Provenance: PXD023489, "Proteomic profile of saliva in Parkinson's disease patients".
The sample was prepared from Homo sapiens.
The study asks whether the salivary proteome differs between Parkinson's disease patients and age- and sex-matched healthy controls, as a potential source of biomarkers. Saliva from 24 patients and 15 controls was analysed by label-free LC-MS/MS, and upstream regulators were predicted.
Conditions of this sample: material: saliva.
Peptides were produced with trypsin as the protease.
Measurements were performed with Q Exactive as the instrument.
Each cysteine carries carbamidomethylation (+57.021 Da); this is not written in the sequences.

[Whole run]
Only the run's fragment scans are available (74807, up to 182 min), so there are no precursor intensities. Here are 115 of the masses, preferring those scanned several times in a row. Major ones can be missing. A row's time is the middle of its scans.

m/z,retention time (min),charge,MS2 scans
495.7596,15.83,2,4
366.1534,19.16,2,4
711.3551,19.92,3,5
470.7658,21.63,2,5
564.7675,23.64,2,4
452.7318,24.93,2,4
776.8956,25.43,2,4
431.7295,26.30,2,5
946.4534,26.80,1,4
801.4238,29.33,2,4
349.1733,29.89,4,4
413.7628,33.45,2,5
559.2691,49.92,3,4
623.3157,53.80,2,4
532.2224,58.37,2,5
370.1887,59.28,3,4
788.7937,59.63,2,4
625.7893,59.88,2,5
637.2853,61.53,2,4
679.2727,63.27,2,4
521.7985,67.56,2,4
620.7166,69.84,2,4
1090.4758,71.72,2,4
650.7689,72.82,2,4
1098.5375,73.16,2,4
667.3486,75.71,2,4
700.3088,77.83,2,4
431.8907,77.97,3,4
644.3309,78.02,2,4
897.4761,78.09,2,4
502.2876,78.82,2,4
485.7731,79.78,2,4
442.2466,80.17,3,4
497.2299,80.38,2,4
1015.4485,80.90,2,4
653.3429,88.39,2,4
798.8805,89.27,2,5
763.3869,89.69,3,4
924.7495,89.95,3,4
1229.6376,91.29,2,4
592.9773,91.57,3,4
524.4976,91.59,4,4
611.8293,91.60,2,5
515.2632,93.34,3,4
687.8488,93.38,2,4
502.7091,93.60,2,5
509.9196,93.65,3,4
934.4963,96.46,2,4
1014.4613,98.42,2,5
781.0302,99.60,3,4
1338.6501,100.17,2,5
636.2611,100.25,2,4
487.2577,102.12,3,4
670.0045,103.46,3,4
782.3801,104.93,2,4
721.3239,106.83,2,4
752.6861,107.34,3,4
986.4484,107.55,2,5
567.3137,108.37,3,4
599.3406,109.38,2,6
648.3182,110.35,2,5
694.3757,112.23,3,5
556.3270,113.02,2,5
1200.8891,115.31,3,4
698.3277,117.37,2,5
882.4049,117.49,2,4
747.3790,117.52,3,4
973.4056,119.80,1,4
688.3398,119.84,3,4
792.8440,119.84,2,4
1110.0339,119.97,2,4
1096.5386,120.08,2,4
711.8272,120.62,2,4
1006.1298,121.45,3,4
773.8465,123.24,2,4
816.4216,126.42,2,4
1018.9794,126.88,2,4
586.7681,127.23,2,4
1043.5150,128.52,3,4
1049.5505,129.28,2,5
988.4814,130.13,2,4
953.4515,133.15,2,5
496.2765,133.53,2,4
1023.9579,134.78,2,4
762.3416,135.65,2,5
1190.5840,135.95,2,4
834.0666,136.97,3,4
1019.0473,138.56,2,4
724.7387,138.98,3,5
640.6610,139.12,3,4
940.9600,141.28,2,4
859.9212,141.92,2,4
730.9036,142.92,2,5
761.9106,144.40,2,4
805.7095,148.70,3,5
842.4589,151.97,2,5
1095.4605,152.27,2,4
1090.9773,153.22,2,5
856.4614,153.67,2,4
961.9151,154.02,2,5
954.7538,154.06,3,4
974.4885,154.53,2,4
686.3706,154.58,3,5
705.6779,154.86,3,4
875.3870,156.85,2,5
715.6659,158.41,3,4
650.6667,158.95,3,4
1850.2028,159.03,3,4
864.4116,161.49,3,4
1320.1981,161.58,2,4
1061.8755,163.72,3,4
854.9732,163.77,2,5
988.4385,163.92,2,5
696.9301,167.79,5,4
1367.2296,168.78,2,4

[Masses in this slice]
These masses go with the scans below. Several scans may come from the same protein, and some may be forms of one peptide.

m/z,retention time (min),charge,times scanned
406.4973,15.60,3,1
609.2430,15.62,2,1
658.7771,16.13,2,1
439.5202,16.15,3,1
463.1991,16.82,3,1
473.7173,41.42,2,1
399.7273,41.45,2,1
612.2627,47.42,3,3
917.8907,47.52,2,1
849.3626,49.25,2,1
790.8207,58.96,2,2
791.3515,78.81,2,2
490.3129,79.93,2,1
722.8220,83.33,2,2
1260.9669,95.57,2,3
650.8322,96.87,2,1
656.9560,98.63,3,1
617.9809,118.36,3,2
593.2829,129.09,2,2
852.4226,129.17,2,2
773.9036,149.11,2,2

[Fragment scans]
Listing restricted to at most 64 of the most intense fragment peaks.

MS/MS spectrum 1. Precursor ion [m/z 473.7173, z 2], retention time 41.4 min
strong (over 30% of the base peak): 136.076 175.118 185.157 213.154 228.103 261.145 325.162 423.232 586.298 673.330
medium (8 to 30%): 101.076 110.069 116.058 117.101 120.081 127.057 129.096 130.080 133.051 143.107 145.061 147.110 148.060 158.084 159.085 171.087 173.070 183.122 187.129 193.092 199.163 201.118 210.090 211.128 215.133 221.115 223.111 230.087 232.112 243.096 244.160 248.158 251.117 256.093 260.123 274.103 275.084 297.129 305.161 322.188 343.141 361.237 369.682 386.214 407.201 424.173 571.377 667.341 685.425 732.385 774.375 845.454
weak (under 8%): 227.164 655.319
Peptide matches:
1. DGTSYTFR (0.99)
Protein: Mucin-5B (MUC5B, Q9HC84)
Annotation:
175.118,y1
322.188,y2
423.232,y3
586.298,y4
673.330,y5
774.375,y6
274.103,b3
305.161,y2-NH3
655.319,y5-H2O
407.201,y7-H2O(2+)
256.093,b3-H2O
145.061,a2
120.081,imm F
136.076,imm Y

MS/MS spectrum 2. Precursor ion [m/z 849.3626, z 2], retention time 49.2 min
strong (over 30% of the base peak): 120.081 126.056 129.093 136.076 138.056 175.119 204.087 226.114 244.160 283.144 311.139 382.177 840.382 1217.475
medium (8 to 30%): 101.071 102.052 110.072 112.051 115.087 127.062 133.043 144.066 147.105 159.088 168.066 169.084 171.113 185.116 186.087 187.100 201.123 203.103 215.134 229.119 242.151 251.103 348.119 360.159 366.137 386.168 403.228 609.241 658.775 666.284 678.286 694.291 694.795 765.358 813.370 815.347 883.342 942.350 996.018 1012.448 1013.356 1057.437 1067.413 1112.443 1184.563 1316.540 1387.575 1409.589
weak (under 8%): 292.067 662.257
Peptide matches:
1. FYAVCNQHCDIDR (0.99)
Protein: Mucin-5B (MUC5B, Q9HC84)
Annotation:
175.119,y1
403.228,y3
678.286,y5
815.347,y6
1057.437,y8
1217.475,y9
609.241,y9(2+)
1316.540,y10
658.775,y10(2+)
1387.575,y11
694.291,y11(2+)
311.139,b2
382.177,b3
283.144,a2
101.071,imm Q
110.072,imm H
120.081,imm F
133.043,imm C(cam)
136.076,imm Y
694.795,y11(2+) 13C

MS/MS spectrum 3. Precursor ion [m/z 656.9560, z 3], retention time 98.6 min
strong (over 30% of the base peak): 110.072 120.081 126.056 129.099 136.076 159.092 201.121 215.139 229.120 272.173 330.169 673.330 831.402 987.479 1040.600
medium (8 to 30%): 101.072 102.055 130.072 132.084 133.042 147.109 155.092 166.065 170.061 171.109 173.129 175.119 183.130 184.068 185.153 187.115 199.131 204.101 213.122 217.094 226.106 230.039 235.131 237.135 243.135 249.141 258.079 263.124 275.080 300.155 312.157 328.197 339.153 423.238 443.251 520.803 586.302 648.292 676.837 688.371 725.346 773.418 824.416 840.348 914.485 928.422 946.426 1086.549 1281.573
Compared with scan 1, the neutral mass is about 1022.43 Da heavier. Shared peaks include that scan's y1, y3, y4 and y5.
Peptide matches:
1. WGGSHYSTFDGTSYTFR (0.90)
Protein: Mucin-5B (MUC5B, Q9HC84)
Annotation:
175.119,y1
423.238,y3
586.302,y4
673.330,y5
831.402,y7
946.426,y8
1281.573,y11
928.422,y8-H2O
110.072,imm H
120.081,imm F
136.076,imm Y
159.092,imm W

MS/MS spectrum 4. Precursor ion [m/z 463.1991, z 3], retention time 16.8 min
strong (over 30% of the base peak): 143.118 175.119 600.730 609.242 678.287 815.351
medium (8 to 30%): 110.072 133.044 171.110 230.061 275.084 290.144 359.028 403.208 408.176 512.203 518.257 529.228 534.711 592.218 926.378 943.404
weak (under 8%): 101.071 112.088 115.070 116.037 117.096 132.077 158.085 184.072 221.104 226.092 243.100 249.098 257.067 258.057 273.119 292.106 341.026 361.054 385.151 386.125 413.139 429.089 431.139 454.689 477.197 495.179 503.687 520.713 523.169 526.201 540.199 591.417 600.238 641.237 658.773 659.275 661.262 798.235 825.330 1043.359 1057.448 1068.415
Compared with scan 2, this peptide measures about 310.14 Da lighter. Shared peaks include scan 2's y1, y5, y6, y8, y9(2+) and y10(2+).
Peptide matches:
1. AVCNQHCDIDR (0.99)
Protein: Mucin-5B (MUC5B, Q9HC84)
Annotation:
175.119,y1
290.144,y2
518.257,y4
678.287,y5
815.351,y6
408.176,y6(2+)
943.404,y7
1057.448,y8
529.228,y8(2+)
609.242,y9(2+)
658.773,y10(2+)
171.110,b2
273.119,y2-NH3
661.262,y5-NH3
926.378,y7-NH3
520.713,y8-NH3(2+)
600.238,y9-H2O(2+)
600.730,y9-NH3(2+)
143.118,a2
540.199,internal-CNQH
101.071,imm Q
110.072,imm H
112.088,imm R-NH3
133.044,imm C(cam)
659.275,y10(2+) 13C

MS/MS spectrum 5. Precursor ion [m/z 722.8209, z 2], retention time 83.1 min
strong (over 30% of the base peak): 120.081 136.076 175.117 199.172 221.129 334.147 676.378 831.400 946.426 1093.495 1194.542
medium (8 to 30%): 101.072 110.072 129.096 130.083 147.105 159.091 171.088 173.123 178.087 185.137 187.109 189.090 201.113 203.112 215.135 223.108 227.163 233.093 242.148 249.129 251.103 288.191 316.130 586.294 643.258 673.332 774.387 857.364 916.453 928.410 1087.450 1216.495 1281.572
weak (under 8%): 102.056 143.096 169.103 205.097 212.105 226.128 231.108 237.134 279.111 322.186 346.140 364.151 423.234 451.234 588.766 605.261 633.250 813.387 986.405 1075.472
Relative to scan 1, this peptide measures about 498.21 Da heavier. Shared peaks include scan 1's y1, y2, y3, y4 and y5.
Peptide matches:
1. YSTFDGTSYTFR (0.99)
Protein: Mucin-5B (MUC5B, Q9HC84)
Annotation:
175.117,y1
322.186,y2
423.234,y3
586.294,y4
673.332,y5
831.400,y7
946.426,y8
1093.495,y9
1194.542,y10
1281.572,y11
251.103,b2
813.387,y7-H2O
928.410,y8-H2O
588.766,y10-H2O(2+)
233.093,b2-H2O
223.108,a2
346.140,internal-TFD-H2O
364.151,internal-TFD
120.081,imm F
136.076,imm Y

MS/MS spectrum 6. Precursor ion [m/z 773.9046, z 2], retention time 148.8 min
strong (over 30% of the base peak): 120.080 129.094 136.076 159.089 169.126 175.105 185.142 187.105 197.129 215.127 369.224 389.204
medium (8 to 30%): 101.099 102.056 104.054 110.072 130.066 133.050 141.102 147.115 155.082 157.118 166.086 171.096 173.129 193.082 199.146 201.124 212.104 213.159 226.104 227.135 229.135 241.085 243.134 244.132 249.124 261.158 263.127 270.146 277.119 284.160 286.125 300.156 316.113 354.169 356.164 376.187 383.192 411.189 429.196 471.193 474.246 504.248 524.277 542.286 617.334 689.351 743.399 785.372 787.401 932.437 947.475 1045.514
Peptide matches:
1. EEGLILFDQIPVSS (0.70)
Protein: Mucin-5B (MUC5B, Q9HC84), if the peptide is right
Annotation:
193.082,y2
389.204,y4
316.113,b3
429.196,b4
542.286,b5
1045.514,b9
241.085,b2-H2O
411.189,b4-H2O
524.277,b5-H2O
102.056,a1
284.160,internal-PVS
300.156,internal-EGL
376.187,internal-LFD
504.248,internal-LFDQ
120.080,imm F

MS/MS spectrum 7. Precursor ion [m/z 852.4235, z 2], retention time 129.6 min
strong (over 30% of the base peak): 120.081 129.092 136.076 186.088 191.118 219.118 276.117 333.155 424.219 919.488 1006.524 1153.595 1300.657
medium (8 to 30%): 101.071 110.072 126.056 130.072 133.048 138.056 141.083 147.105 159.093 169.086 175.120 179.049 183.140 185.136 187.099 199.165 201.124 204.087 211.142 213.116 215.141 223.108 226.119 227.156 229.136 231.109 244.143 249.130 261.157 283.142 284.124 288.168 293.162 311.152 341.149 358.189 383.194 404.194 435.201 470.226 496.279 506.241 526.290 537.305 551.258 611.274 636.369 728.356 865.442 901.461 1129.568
Peptide matches:
1. AFGQFFSPGEVIYNK (0.99)
Protein: Mucin-5B (MUC5B, Q9HC84)
Annotation:
261.157,y2
424.219,y3
537.305,y4
636.369,y5
919.488,y8
1006.524,y9
1153.595,y10
1300.657,y11
404.194,b4
551.258,b5
191.118,a2
284.124,internal-PGE
333.155,internal-FGQ
383.194,internal-PGEV
496.279,internal-PGEVI
101.071,imm Q
120.081,imm F
136.076,imm Y

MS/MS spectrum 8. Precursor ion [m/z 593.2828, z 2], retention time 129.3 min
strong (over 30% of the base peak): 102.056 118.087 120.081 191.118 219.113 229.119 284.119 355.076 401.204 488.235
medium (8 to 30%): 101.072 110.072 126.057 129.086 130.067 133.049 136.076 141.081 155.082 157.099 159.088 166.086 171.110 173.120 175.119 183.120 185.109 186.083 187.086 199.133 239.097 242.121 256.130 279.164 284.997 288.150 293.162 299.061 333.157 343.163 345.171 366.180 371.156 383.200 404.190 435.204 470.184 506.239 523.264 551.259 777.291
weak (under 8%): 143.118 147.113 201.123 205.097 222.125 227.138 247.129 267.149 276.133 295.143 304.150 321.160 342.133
Against scan 7, this peptide measures about 518.28 Da lighter. Shared peaks include scan 7's b4 and b5. Moved by the same mass: that scan's y5 to 118.087 (y1 here), y8 to 401.204 (y4 here), y9 to 488.235 (y5 here).
Peptide matches:
1. AFGQFFSPGEV (0.99)
Protein: Mucin-5B (MUC5B, Q9HC84)
Annotation:
118.087,y1
247.129,y2
304.150,y3
401.204,y4
488.235,y5
219.113,b2
276.133,b3
404.190,b4
551.259,b5
229.119,y2-H2O
191.118,a2
523.264,a5
333.157,internal-FGQ
371.156,internal-SPGE
101.072,imm Q
102.056,imm E
120.081,imm F

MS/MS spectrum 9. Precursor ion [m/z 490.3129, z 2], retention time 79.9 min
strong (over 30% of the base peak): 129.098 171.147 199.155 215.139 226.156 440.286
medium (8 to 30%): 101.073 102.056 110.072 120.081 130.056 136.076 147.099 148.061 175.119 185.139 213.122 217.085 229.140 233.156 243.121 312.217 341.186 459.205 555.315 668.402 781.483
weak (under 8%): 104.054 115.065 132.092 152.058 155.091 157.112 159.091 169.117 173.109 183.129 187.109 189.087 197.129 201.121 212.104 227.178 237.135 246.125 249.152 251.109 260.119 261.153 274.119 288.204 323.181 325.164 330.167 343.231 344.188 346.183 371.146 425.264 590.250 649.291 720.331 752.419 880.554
Peptide matches:
1. VVLLDPKPV (0.99)
Protein: Mucin-5B (MUC5B, Q9HC84)
Annotation:
215.139,y2
343.231,y3
440.286,y4
555.315,y5
668.402,y6
781.483,y7
880.554,y8
197.129,y2-H2O
171.147,a2

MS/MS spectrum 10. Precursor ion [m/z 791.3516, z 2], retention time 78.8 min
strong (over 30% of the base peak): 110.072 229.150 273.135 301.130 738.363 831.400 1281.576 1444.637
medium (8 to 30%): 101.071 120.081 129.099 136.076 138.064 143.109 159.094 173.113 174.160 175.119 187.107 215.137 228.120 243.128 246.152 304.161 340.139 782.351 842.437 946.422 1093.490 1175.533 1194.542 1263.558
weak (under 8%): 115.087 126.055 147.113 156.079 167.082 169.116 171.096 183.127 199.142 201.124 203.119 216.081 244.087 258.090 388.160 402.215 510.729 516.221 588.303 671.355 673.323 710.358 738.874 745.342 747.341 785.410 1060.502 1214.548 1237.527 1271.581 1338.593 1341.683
Against scan 5, this peptide measures about 137.06 Da heavier. The peaks in common include scan 5's y1, y5, y7, y8, y9, y10 and y11. Shifted by that mass: that scan's b2 to 388.160 (b3 here).
Peptide matches:
1. HYSTFDGTSYTFR (0.99)
Protein: Mucin-5B (MUC5B, Q9HC84)
Annotation:
175.119,y1
673.323,y5
831.400,y7
946.422,y8
1093.490,y9
1194.542,y10
1281.576,y11
1444.637,y12
301.130,b2
388.160,b3
1263.558,y11-H2O
273.135,a2
782.351,parent-H2O(2+)
110.072,imm H
120.081,imm F
136.076,imm Y

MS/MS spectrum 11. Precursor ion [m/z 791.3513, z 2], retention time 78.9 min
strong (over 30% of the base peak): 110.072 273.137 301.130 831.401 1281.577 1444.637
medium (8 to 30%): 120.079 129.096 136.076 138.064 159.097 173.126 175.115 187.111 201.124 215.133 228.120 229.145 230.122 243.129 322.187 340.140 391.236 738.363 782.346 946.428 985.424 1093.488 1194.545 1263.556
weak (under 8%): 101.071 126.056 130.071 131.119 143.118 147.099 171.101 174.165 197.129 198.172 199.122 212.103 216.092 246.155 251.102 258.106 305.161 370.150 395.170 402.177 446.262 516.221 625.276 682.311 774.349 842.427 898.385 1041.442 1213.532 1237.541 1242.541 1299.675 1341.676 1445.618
Same precursor as scan 10 and at about the same time. The peaks in common include that scan's b2, y7, y8, y9, y10, y11 and y12.
Peptide matches:
1. HYSTFDGTSYTFR (0.99)
Protein: Mucin-5B (MUC5B, Q9HC84)
Annotation:
322.187,y2
831.401,y7
946.428,y8
1093.488,y9
1194.545,y10
1281.577,y11
1444.637,y12
301.130,b2
305.161,y2-NH3
1263.556,y11-H2O
370.150,b3-H2O
273.137,a2
782.346,parent-H2O(2+)
251.102,internal-YS
110.072,imm H
120.079,imm F
136.076,imm Y

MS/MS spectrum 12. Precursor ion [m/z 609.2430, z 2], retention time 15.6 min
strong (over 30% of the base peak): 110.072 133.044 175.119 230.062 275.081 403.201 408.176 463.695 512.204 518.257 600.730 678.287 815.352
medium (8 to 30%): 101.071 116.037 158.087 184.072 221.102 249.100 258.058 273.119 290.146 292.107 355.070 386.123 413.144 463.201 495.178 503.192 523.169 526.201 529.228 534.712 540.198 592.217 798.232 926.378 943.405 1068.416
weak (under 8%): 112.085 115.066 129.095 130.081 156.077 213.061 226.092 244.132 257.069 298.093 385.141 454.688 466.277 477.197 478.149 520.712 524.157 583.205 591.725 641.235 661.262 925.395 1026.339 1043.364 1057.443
Relative to scan 4, the neutral mass is about 170.10 Da lighter. The peaks in common include that scan's y2, y4, y5, y6, y6(2+), y7, y8 and y8(2+).
Peptide matches:
1. CNQHCDIDR (0.99)
Protein: Mucin-5B (MUC5B, Q9HC84)
Annotation:
175.119,y1
290.146,y2
518.257,y4
678.287,y5
815.352,y6
408.176,y6(2+)
943.405,y7
1057.443,y8
529.228,y8(2+)
275.081,b2
540.198,b4
1043.364,b8
273.119,y2-NH3
661.262,y5-NH3
925.395,y7-H2O
926.378,y7-NH3
463.201,y7-H2O(2+)
463.695,y7-NH3(2+)
520.712,y8-NH3(2+)
257.069,b2-H2O
258.058,b2-NH3
523.169,b4-NH3
798.232,b6-NH3
1026.339,b8-NH3
133.044,a1
512.204,a4
600.730,parent-NH3(2+)
101.071,imm Q
110.072,imm H
112.085,imm R-NH3

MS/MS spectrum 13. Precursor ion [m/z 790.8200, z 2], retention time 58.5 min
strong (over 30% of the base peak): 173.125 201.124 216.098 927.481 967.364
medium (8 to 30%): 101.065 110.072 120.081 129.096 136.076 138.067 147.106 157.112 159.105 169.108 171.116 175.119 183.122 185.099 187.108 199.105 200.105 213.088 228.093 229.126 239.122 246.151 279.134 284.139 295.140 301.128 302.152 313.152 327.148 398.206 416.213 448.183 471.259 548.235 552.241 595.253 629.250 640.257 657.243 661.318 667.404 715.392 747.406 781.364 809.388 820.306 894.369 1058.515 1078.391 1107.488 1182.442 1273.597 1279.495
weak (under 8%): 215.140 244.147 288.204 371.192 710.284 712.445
Peptide matches:
1. VSDPSQPCDFHYE (0.99)
Protein: Mucin-5B (MUC5B, Q9HC84)
Annotation:
448.183,y3
595.253,y4
710.284,y5
967.364,y7
640.257,y10(2+)
187.108,b2
1078.391,y8-NH3
295.140,internal-PSQ-H2O
313.152,internal-PSQ
657.243,internal-PCDFH
820.306,internal-PCDFHY
110.072,imm H
120.081,imm F
136.076,imm Y

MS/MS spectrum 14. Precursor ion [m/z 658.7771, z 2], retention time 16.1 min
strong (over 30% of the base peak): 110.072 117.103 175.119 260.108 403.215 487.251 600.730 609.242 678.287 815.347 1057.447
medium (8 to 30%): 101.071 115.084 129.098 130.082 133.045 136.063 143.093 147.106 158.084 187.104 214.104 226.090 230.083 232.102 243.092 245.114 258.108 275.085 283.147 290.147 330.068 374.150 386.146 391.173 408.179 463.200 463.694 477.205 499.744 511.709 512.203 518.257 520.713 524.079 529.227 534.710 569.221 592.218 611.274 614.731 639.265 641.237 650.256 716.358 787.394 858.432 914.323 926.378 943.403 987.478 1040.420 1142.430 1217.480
Against scan 4, this peptide measures about 71.04 Da lighter. Recurring here: scan 4's y4, y5, y6, y6(2+), y7, y8, y8(2+) and y9(2+).
Peptide matches:
1. VCNQHCDIDR (0.99)
Protein: Mucin-5B (MUC5B, Q9HC84)
Annotation:
175.119,y1
290.147,y2
518.257,y4
678.287,y5
815.347,y6
408.179,y6(2+)
943.403,y7
1057.447,y8
529.227,y8(2+)
1217.480,y9
609.242,y9(2+)
260.108,b2
374.150,b3
639.265,b5
914.323,b7
1142.430,b9
926.378,y7-NH3
463.200,y7-H2O(2+)
463.694,y7-NH3(2+)
1040.420,y8-NH3
520.713,y8-NH3(2+)
600.730,y9-NH3(2+)
611.274,a5
101.071,imm Q
110.072,imm H

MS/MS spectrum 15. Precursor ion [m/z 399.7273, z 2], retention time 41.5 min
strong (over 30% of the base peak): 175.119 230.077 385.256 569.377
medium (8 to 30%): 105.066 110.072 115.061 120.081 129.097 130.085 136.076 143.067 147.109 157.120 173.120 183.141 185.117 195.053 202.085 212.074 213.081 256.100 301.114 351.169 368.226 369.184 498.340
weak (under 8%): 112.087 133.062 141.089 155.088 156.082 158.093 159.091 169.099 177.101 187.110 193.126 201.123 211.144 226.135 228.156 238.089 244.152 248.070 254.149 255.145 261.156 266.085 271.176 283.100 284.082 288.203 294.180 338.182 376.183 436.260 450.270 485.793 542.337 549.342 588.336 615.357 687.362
Peptide matches:
1. DNAIPLR (0.98)
Protein: Mucin-5B (MUC5B, Q9HC84)
Annotation:
175.119,y1
288.203,y2
385.256,y3
498.340,y4
569.377,y5
230.077,b2
301.114,b3
158.093,y1-NH3
271.176,y2-NH3
368.226,y3-NH3
283.100,b3-H2O
211.144,internal-IP
112.087,imm R-NH3

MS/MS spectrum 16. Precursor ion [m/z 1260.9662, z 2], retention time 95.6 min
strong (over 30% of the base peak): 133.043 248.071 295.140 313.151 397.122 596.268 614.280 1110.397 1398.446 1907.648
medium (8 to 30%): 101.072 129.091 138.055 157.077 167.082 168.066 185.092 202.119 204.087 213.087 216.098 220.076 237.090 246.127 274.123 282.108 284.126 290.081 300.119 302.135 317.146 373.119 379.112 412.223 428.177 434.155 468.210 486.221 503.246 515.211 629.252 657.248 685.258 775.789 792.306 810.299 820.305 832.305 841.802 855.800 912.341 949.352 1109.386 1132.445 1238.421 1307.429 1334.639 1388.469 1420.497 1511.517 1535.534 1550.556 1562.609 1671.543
Relative to scan 13, this peptide measures about 940.29 Da heavier. Shifted by that mass, divided by the ion's charge: scan 13's y3 to 1388.469 (y10 here), y4 to 1535.534 (y11 here), y7 to 1907.648 (y14 here), y10(2+) to 1110.397 (y17(2+) here).
Peptide matches:
1. VSDPSQPCDFHYECECICSM (0.90)
Protein: Mucin-5B (MUC5B, Q9HC84)
Annotation:
237.090,y2
397.122,y3
1388.469,y10
1535.534,y11
1907.648,y14
1110.397,y17(2+)
302.135,b3
486.221,b5
614.280,b6
1562.609,b13
379.112,y3-H2O
284.126,b3-H2O
468.210,b5-H2O
596.268,b6-H2O
282.108,internal-SDP-H2O
295.140,internal-PSQ-H2O
300.119,internal-SDP
313.151,internal-PSQ
373.119,internal-PCD
428.177,internal-DPSQ
434.155,internal-CIC
657.248,internal-PCDFH
685.258,internal-PSQPCD
820.305,internal-PCDFHY
101.072,imm Q
133.043,imm C(cam)

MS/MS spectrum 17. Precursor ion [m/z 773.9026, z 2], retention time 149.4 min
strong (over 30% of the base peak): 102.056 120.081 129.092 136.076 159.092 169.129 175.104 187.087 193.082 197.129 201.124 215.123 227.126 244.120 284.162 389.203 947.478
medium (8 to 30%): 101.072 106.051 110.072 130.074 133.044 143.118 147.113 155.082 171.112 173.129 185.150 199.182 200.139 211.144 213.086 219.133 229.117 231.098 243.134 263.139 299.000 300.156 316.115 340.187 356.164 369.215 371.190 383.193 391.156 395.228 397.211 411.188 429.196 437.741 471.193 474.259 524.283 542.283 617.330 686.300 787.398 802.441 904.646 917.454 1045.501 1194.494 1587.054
Peptide matches:
1. EEGLILFDQIPVSS (0.99)
Protein: Mucin-5B (MUC5B, Q9HC84)
Annotation:
106.051,y1
193.082,y2
389.203,y4
316.115,b3
429.196,b4
542.283,b5
802.441,b7
917.454,b8
1045.501,b9
371.190,y4-H2O
411.188,b4-H2O
102.056,a1
231.098,a2
284.162,internal-PVS
300.156,internal-EGL
101.072,imm Q
120.081,imm F

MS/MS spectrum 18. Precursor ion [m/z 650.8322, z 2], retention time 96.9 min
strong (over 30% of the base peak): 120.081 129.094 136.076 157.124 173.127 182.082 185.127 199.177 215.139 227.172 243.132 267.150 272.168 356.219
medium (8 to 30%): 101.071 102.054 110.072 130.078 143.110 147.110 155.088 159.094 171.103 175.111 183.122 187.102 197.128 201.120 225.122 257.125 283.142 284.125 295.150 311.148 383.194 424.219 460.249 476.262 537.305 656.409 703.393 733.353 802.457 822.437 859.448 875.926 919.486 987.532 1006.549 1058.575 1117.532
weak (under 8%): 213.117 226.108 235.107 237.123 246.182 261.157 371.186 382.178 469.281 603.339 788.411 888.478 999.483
Compared with scan 7, the neutral mass is about 403.18 Da lighter. The peaks in common include scan 7's y2, y3, y4 and y8.
Peptide matches:
1. FFSPGEVIYNK (0.90)
Protein: Mucin-5B (MUC5B, Q9HC84)
Annotation:
261.157,y2
424.219,y3
537.305,y4
822.437,y7
919.486,y8
460.249,y8(2+)
295.150,b2
382.178,b3
859.448,b8-H2O
267.150,a2
284.125,internal-PGE
383.194,internal-PGEV
102.054,imm E
120.081,imm F
136.076,imm Y

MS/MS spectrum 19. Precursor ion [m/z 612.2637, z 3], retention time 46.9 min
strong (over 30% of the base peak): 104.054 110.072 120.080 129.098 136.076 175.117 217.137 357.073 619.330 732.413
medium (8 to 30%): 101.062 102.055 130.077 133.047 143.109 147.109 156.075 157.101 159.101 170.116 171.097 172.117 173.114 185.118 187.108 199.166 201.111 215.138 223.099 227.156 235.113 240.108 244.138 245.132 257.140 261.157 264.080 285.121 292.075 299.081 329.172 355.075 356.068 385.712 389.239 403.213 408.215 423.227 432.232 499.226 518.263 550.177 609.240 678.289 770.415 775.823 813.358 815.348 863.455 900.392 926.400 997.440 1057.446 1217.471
Relative to scan 2, the neutral mass is about 137.06 Da heavier. The peaks in common include scan 2's y1, y5, y6, y8, y9 and y9(2+).
Peptide matches:
1. HFYAVCNQHCDIDR (0.80)
Protein: Mucin-5B (MUC5B, Q9HC84), if the peptide is right
Annotation:
175.117,y1
518.263,y4
678.289,y5
815.348,y6
1057.446,y8
1217.471,y9
609.240,y9(2+)
775.823,y12(2+)
257.140,a2
110.072,imm H
120.080,imm F
136.076,imm Y

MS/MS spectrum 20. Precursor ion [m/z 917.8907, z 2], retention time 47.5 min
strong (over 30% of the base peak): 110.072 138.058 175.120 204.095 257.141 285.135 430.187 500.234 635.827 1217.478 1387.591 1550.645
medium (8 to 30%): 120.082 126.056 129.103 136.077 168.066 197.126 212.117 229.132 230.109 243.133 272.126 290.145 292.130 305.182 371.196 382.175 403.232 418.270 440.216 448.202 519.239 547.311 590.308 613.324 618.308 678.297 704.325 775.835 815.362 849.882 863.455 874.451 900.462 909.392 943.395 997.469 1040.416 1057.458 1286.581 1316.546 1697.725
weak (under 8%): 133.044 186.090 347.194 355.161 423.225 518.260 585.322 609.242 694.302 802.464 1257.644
Relative to scan 2, the neutral mass is about 137.06 Da heavier. The peaks in common include scan 2's y5, y6, y8, y9, y9(2+), y10, y11 and y11(2+). Moved by the same mass: scan 2's b2 to 448.202 (b3 here), b3 to 519.239 (b4 here).
Peptide matches:
1. HFYAVCNQHCDIDR (0.99)
Protein: Mucin-5B (MUC5B, Q9HC84)
Annotation:
175.120,y1
290.145,y2
403.232,y3
518.260,y4
678.297,y5
815.362,y6
943.395,y7
1057.458,y8
1217.478,y9
609.242,y9(2+)
1316.546,y10
1387.591,y11
694.302,y11(2+)
1550.645,y12
775.835,y12(2+)
1697.725,y13
285.135,b2
448.202,b3
519.239,b4
618.308,b5
1040.416,y8-NH3
430.187,b3-H2O
257.141,a2
590.308,a5
909.392,parent-NH3(2+)
382.175,internal-FYA
110.072,imm H
120.082,imm F
133.044,imm C(cam)
136.077,imm Y

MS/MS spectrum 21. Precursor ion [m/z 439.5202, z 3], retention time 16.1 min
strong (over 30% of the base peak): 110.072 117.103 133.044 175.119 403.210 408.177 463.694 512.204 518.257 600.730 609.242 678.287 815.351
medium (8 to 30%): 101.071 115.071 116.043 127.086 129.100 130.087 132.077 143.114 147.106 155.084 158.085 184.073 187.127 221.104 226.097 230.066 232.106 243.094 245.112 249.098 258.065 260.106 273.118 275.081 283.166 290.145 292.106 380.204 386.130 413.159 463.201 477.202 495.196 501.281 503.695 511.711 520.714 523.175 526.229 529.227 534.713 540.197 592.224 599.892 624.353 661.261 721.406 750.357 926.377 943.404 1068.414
Same neutral mass as scan 14, at another charge and at about the same time. Recurring here: scan 14's y2, y4, y5, y6, y6(2+), y7, y8(2+) and y9(2+).
Peptide matches:
1. VCNQHCDIDR (0.99)
Protein: Mucin-5B (MUC5B, Q9HC84)
Annotation:
175.119,y1
290.145,y2
518.257,y4
678.287,y5
815.351,y6
408.177,y6(2+)
943.404,y7
529.227,y8(2+)
609.242,y9(2+)
260.106,b2
273.118,y2-NH3
661.261,y5-NH3
926.377,y7-NH3
463.201,y7-H2O(2+)
463.694,y7-NH3(2+)
520.714,y8-NH3(2+)
600.730,y9-NH3(2+)
275.081,internal-CN
540.197,internal-CNQH
101.071,imm Q
110.072,imm H
133.044,imm C(cam)

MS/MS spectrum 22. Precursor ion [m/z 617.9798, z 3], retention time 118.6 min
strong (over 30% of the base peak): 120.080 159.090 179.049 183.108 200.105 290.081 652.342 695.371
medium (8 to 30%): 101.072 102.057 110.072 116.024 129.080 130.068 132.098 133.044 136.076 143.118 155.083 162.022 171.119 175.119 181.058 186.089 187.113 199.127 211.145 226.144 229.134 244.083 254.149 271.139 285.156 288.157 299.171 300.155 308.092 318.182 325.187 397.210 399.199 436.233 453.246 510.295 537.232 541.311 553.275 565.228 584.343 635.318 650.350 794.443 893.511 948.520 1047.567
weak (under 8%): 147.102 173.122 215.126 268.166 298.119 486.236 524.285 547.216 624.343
Peptide matches:
1. AQAQPGVPLGELGQVVEC (0.90)
Protein: Mucin-5B (MUC5B, Q9HC84)
Annotation:
179.049,y1
308.092,y2
200.105,b2
271.139,b3
399.199,b4
553.275,b6
652.342,b7
290.081,y2-H2O
635.318,b7-NH3
254.149,internal-PGV
268.166,internal-PLG
285.156,internal-GQV
299.171,internal-LGQ
300.155,internal-LGE
397.210,internal-PLGE
510.295,internal-PLGEL
101.072,imm Q
102.057,imm E
133.044,imm C(cam)

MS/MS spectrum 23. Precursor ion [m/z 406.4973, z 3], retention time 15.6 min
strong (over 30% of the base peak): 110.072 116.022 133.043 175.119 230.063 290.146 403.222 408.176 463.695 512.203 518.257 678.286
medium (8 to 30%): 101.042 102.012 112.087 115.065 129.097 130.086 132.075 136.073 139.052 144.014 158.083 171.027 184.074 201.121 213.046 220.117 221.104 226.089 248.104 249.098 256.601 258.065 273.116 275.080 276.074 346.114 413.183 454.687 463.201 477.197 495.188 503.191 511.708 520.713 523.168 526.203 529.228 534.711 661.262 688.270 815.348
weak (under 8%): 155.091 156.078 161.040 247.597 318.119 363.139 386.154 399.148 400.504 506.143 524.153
Same neutral mass as scan 12, in a different charge state and at about the same time. Shared peaks include that scan's b2, y1, y2, y4, y5, y6, y6(2+) and y8(2+).
Peptide matches:
1. CNQHCDIDR (0.99)
Protein: Mucin-5B (MUC5B, Q9HC84)
Annotation:
175.119,y1
290.146,y2
518.257,y4
678.286,y5
815.348,y6
408.176,y6(2+)
529.228,y8(2+)
275.080,b2
273.116,y2-NH3
661.262,y5-NH3
463.201,y7-H2O(2+)
463.695,y7-NH3(2+)
520.713,y8-NH3(2+)
523.168,b4-NH3
133.043,a1
110.072,imm H
112.087,imm R-NH3

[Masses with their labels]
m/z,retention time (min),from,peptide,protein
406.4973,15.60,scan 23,CNQHCDIDR,MUC5B
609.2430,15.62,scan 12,CNQHCDIDR,MUC5B
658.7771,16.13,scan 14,VCNQHCDIDR,MUC5B
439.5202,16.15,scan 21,VCNQHCDIDR,MUC5B
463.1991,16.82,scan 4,AVCNQHCDIDR,MUC5B
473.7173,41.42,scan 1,DGTSYTFR,MUC5B
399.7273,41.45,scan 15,DNAIPLR,MUC5B
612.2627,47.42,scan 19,HFYAVCNQHCDIDR (uncertain),"MUC5B, if the peptide is right"
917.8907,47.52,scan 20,HFYAVCNQHCDIDR,MUC5B
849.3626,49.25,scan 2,FYAVCNQHCDIDR,MUC5B
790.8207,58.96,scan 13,VSDPSQPCDFHYE,MUC5B
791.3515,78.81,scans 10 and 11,HYSTFDGTSYTFR,MUC5B
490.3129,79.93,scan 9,VVLLDPKPV,MUC5B
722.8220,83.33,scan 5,YSTFDGTSYTFR,MUC5B
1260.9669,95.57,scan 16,VSDPSQPCDFHYECECICSM,MUC5B
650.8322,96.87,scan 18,FFSPGEVIYNK,MUC5B
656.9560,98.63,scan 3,WGGSHYSTFDGTSYTFR,MUC5B
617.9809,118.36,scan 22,AQAQPGVPLGELGQVVEC,MUC5B
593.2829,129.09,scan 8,AFGQFFSPGEV,MUC5B
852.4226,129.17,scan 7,AFGQFFSPGEVIYNK,MUC5B
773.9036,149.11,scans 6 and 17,EEGLILFDQIPVSS,MUC5B

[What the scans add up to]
- Scans 1, 2, 3, 4, 5, 7, 8, 9, 10, 11, 12, 13, 14, 15, 16, 17, 18, 20, 21, 22 and 23: 18 peptides of Mucin-5B (MUC5B, Q9HC84). These scans cover residues 4176-4193, 4947-4961, 4968-4981, 5008-5014, 5036-5044, 5058-5094 and 5156-5169 of its 5762 residues. Scans 6 and 19 may belong here too.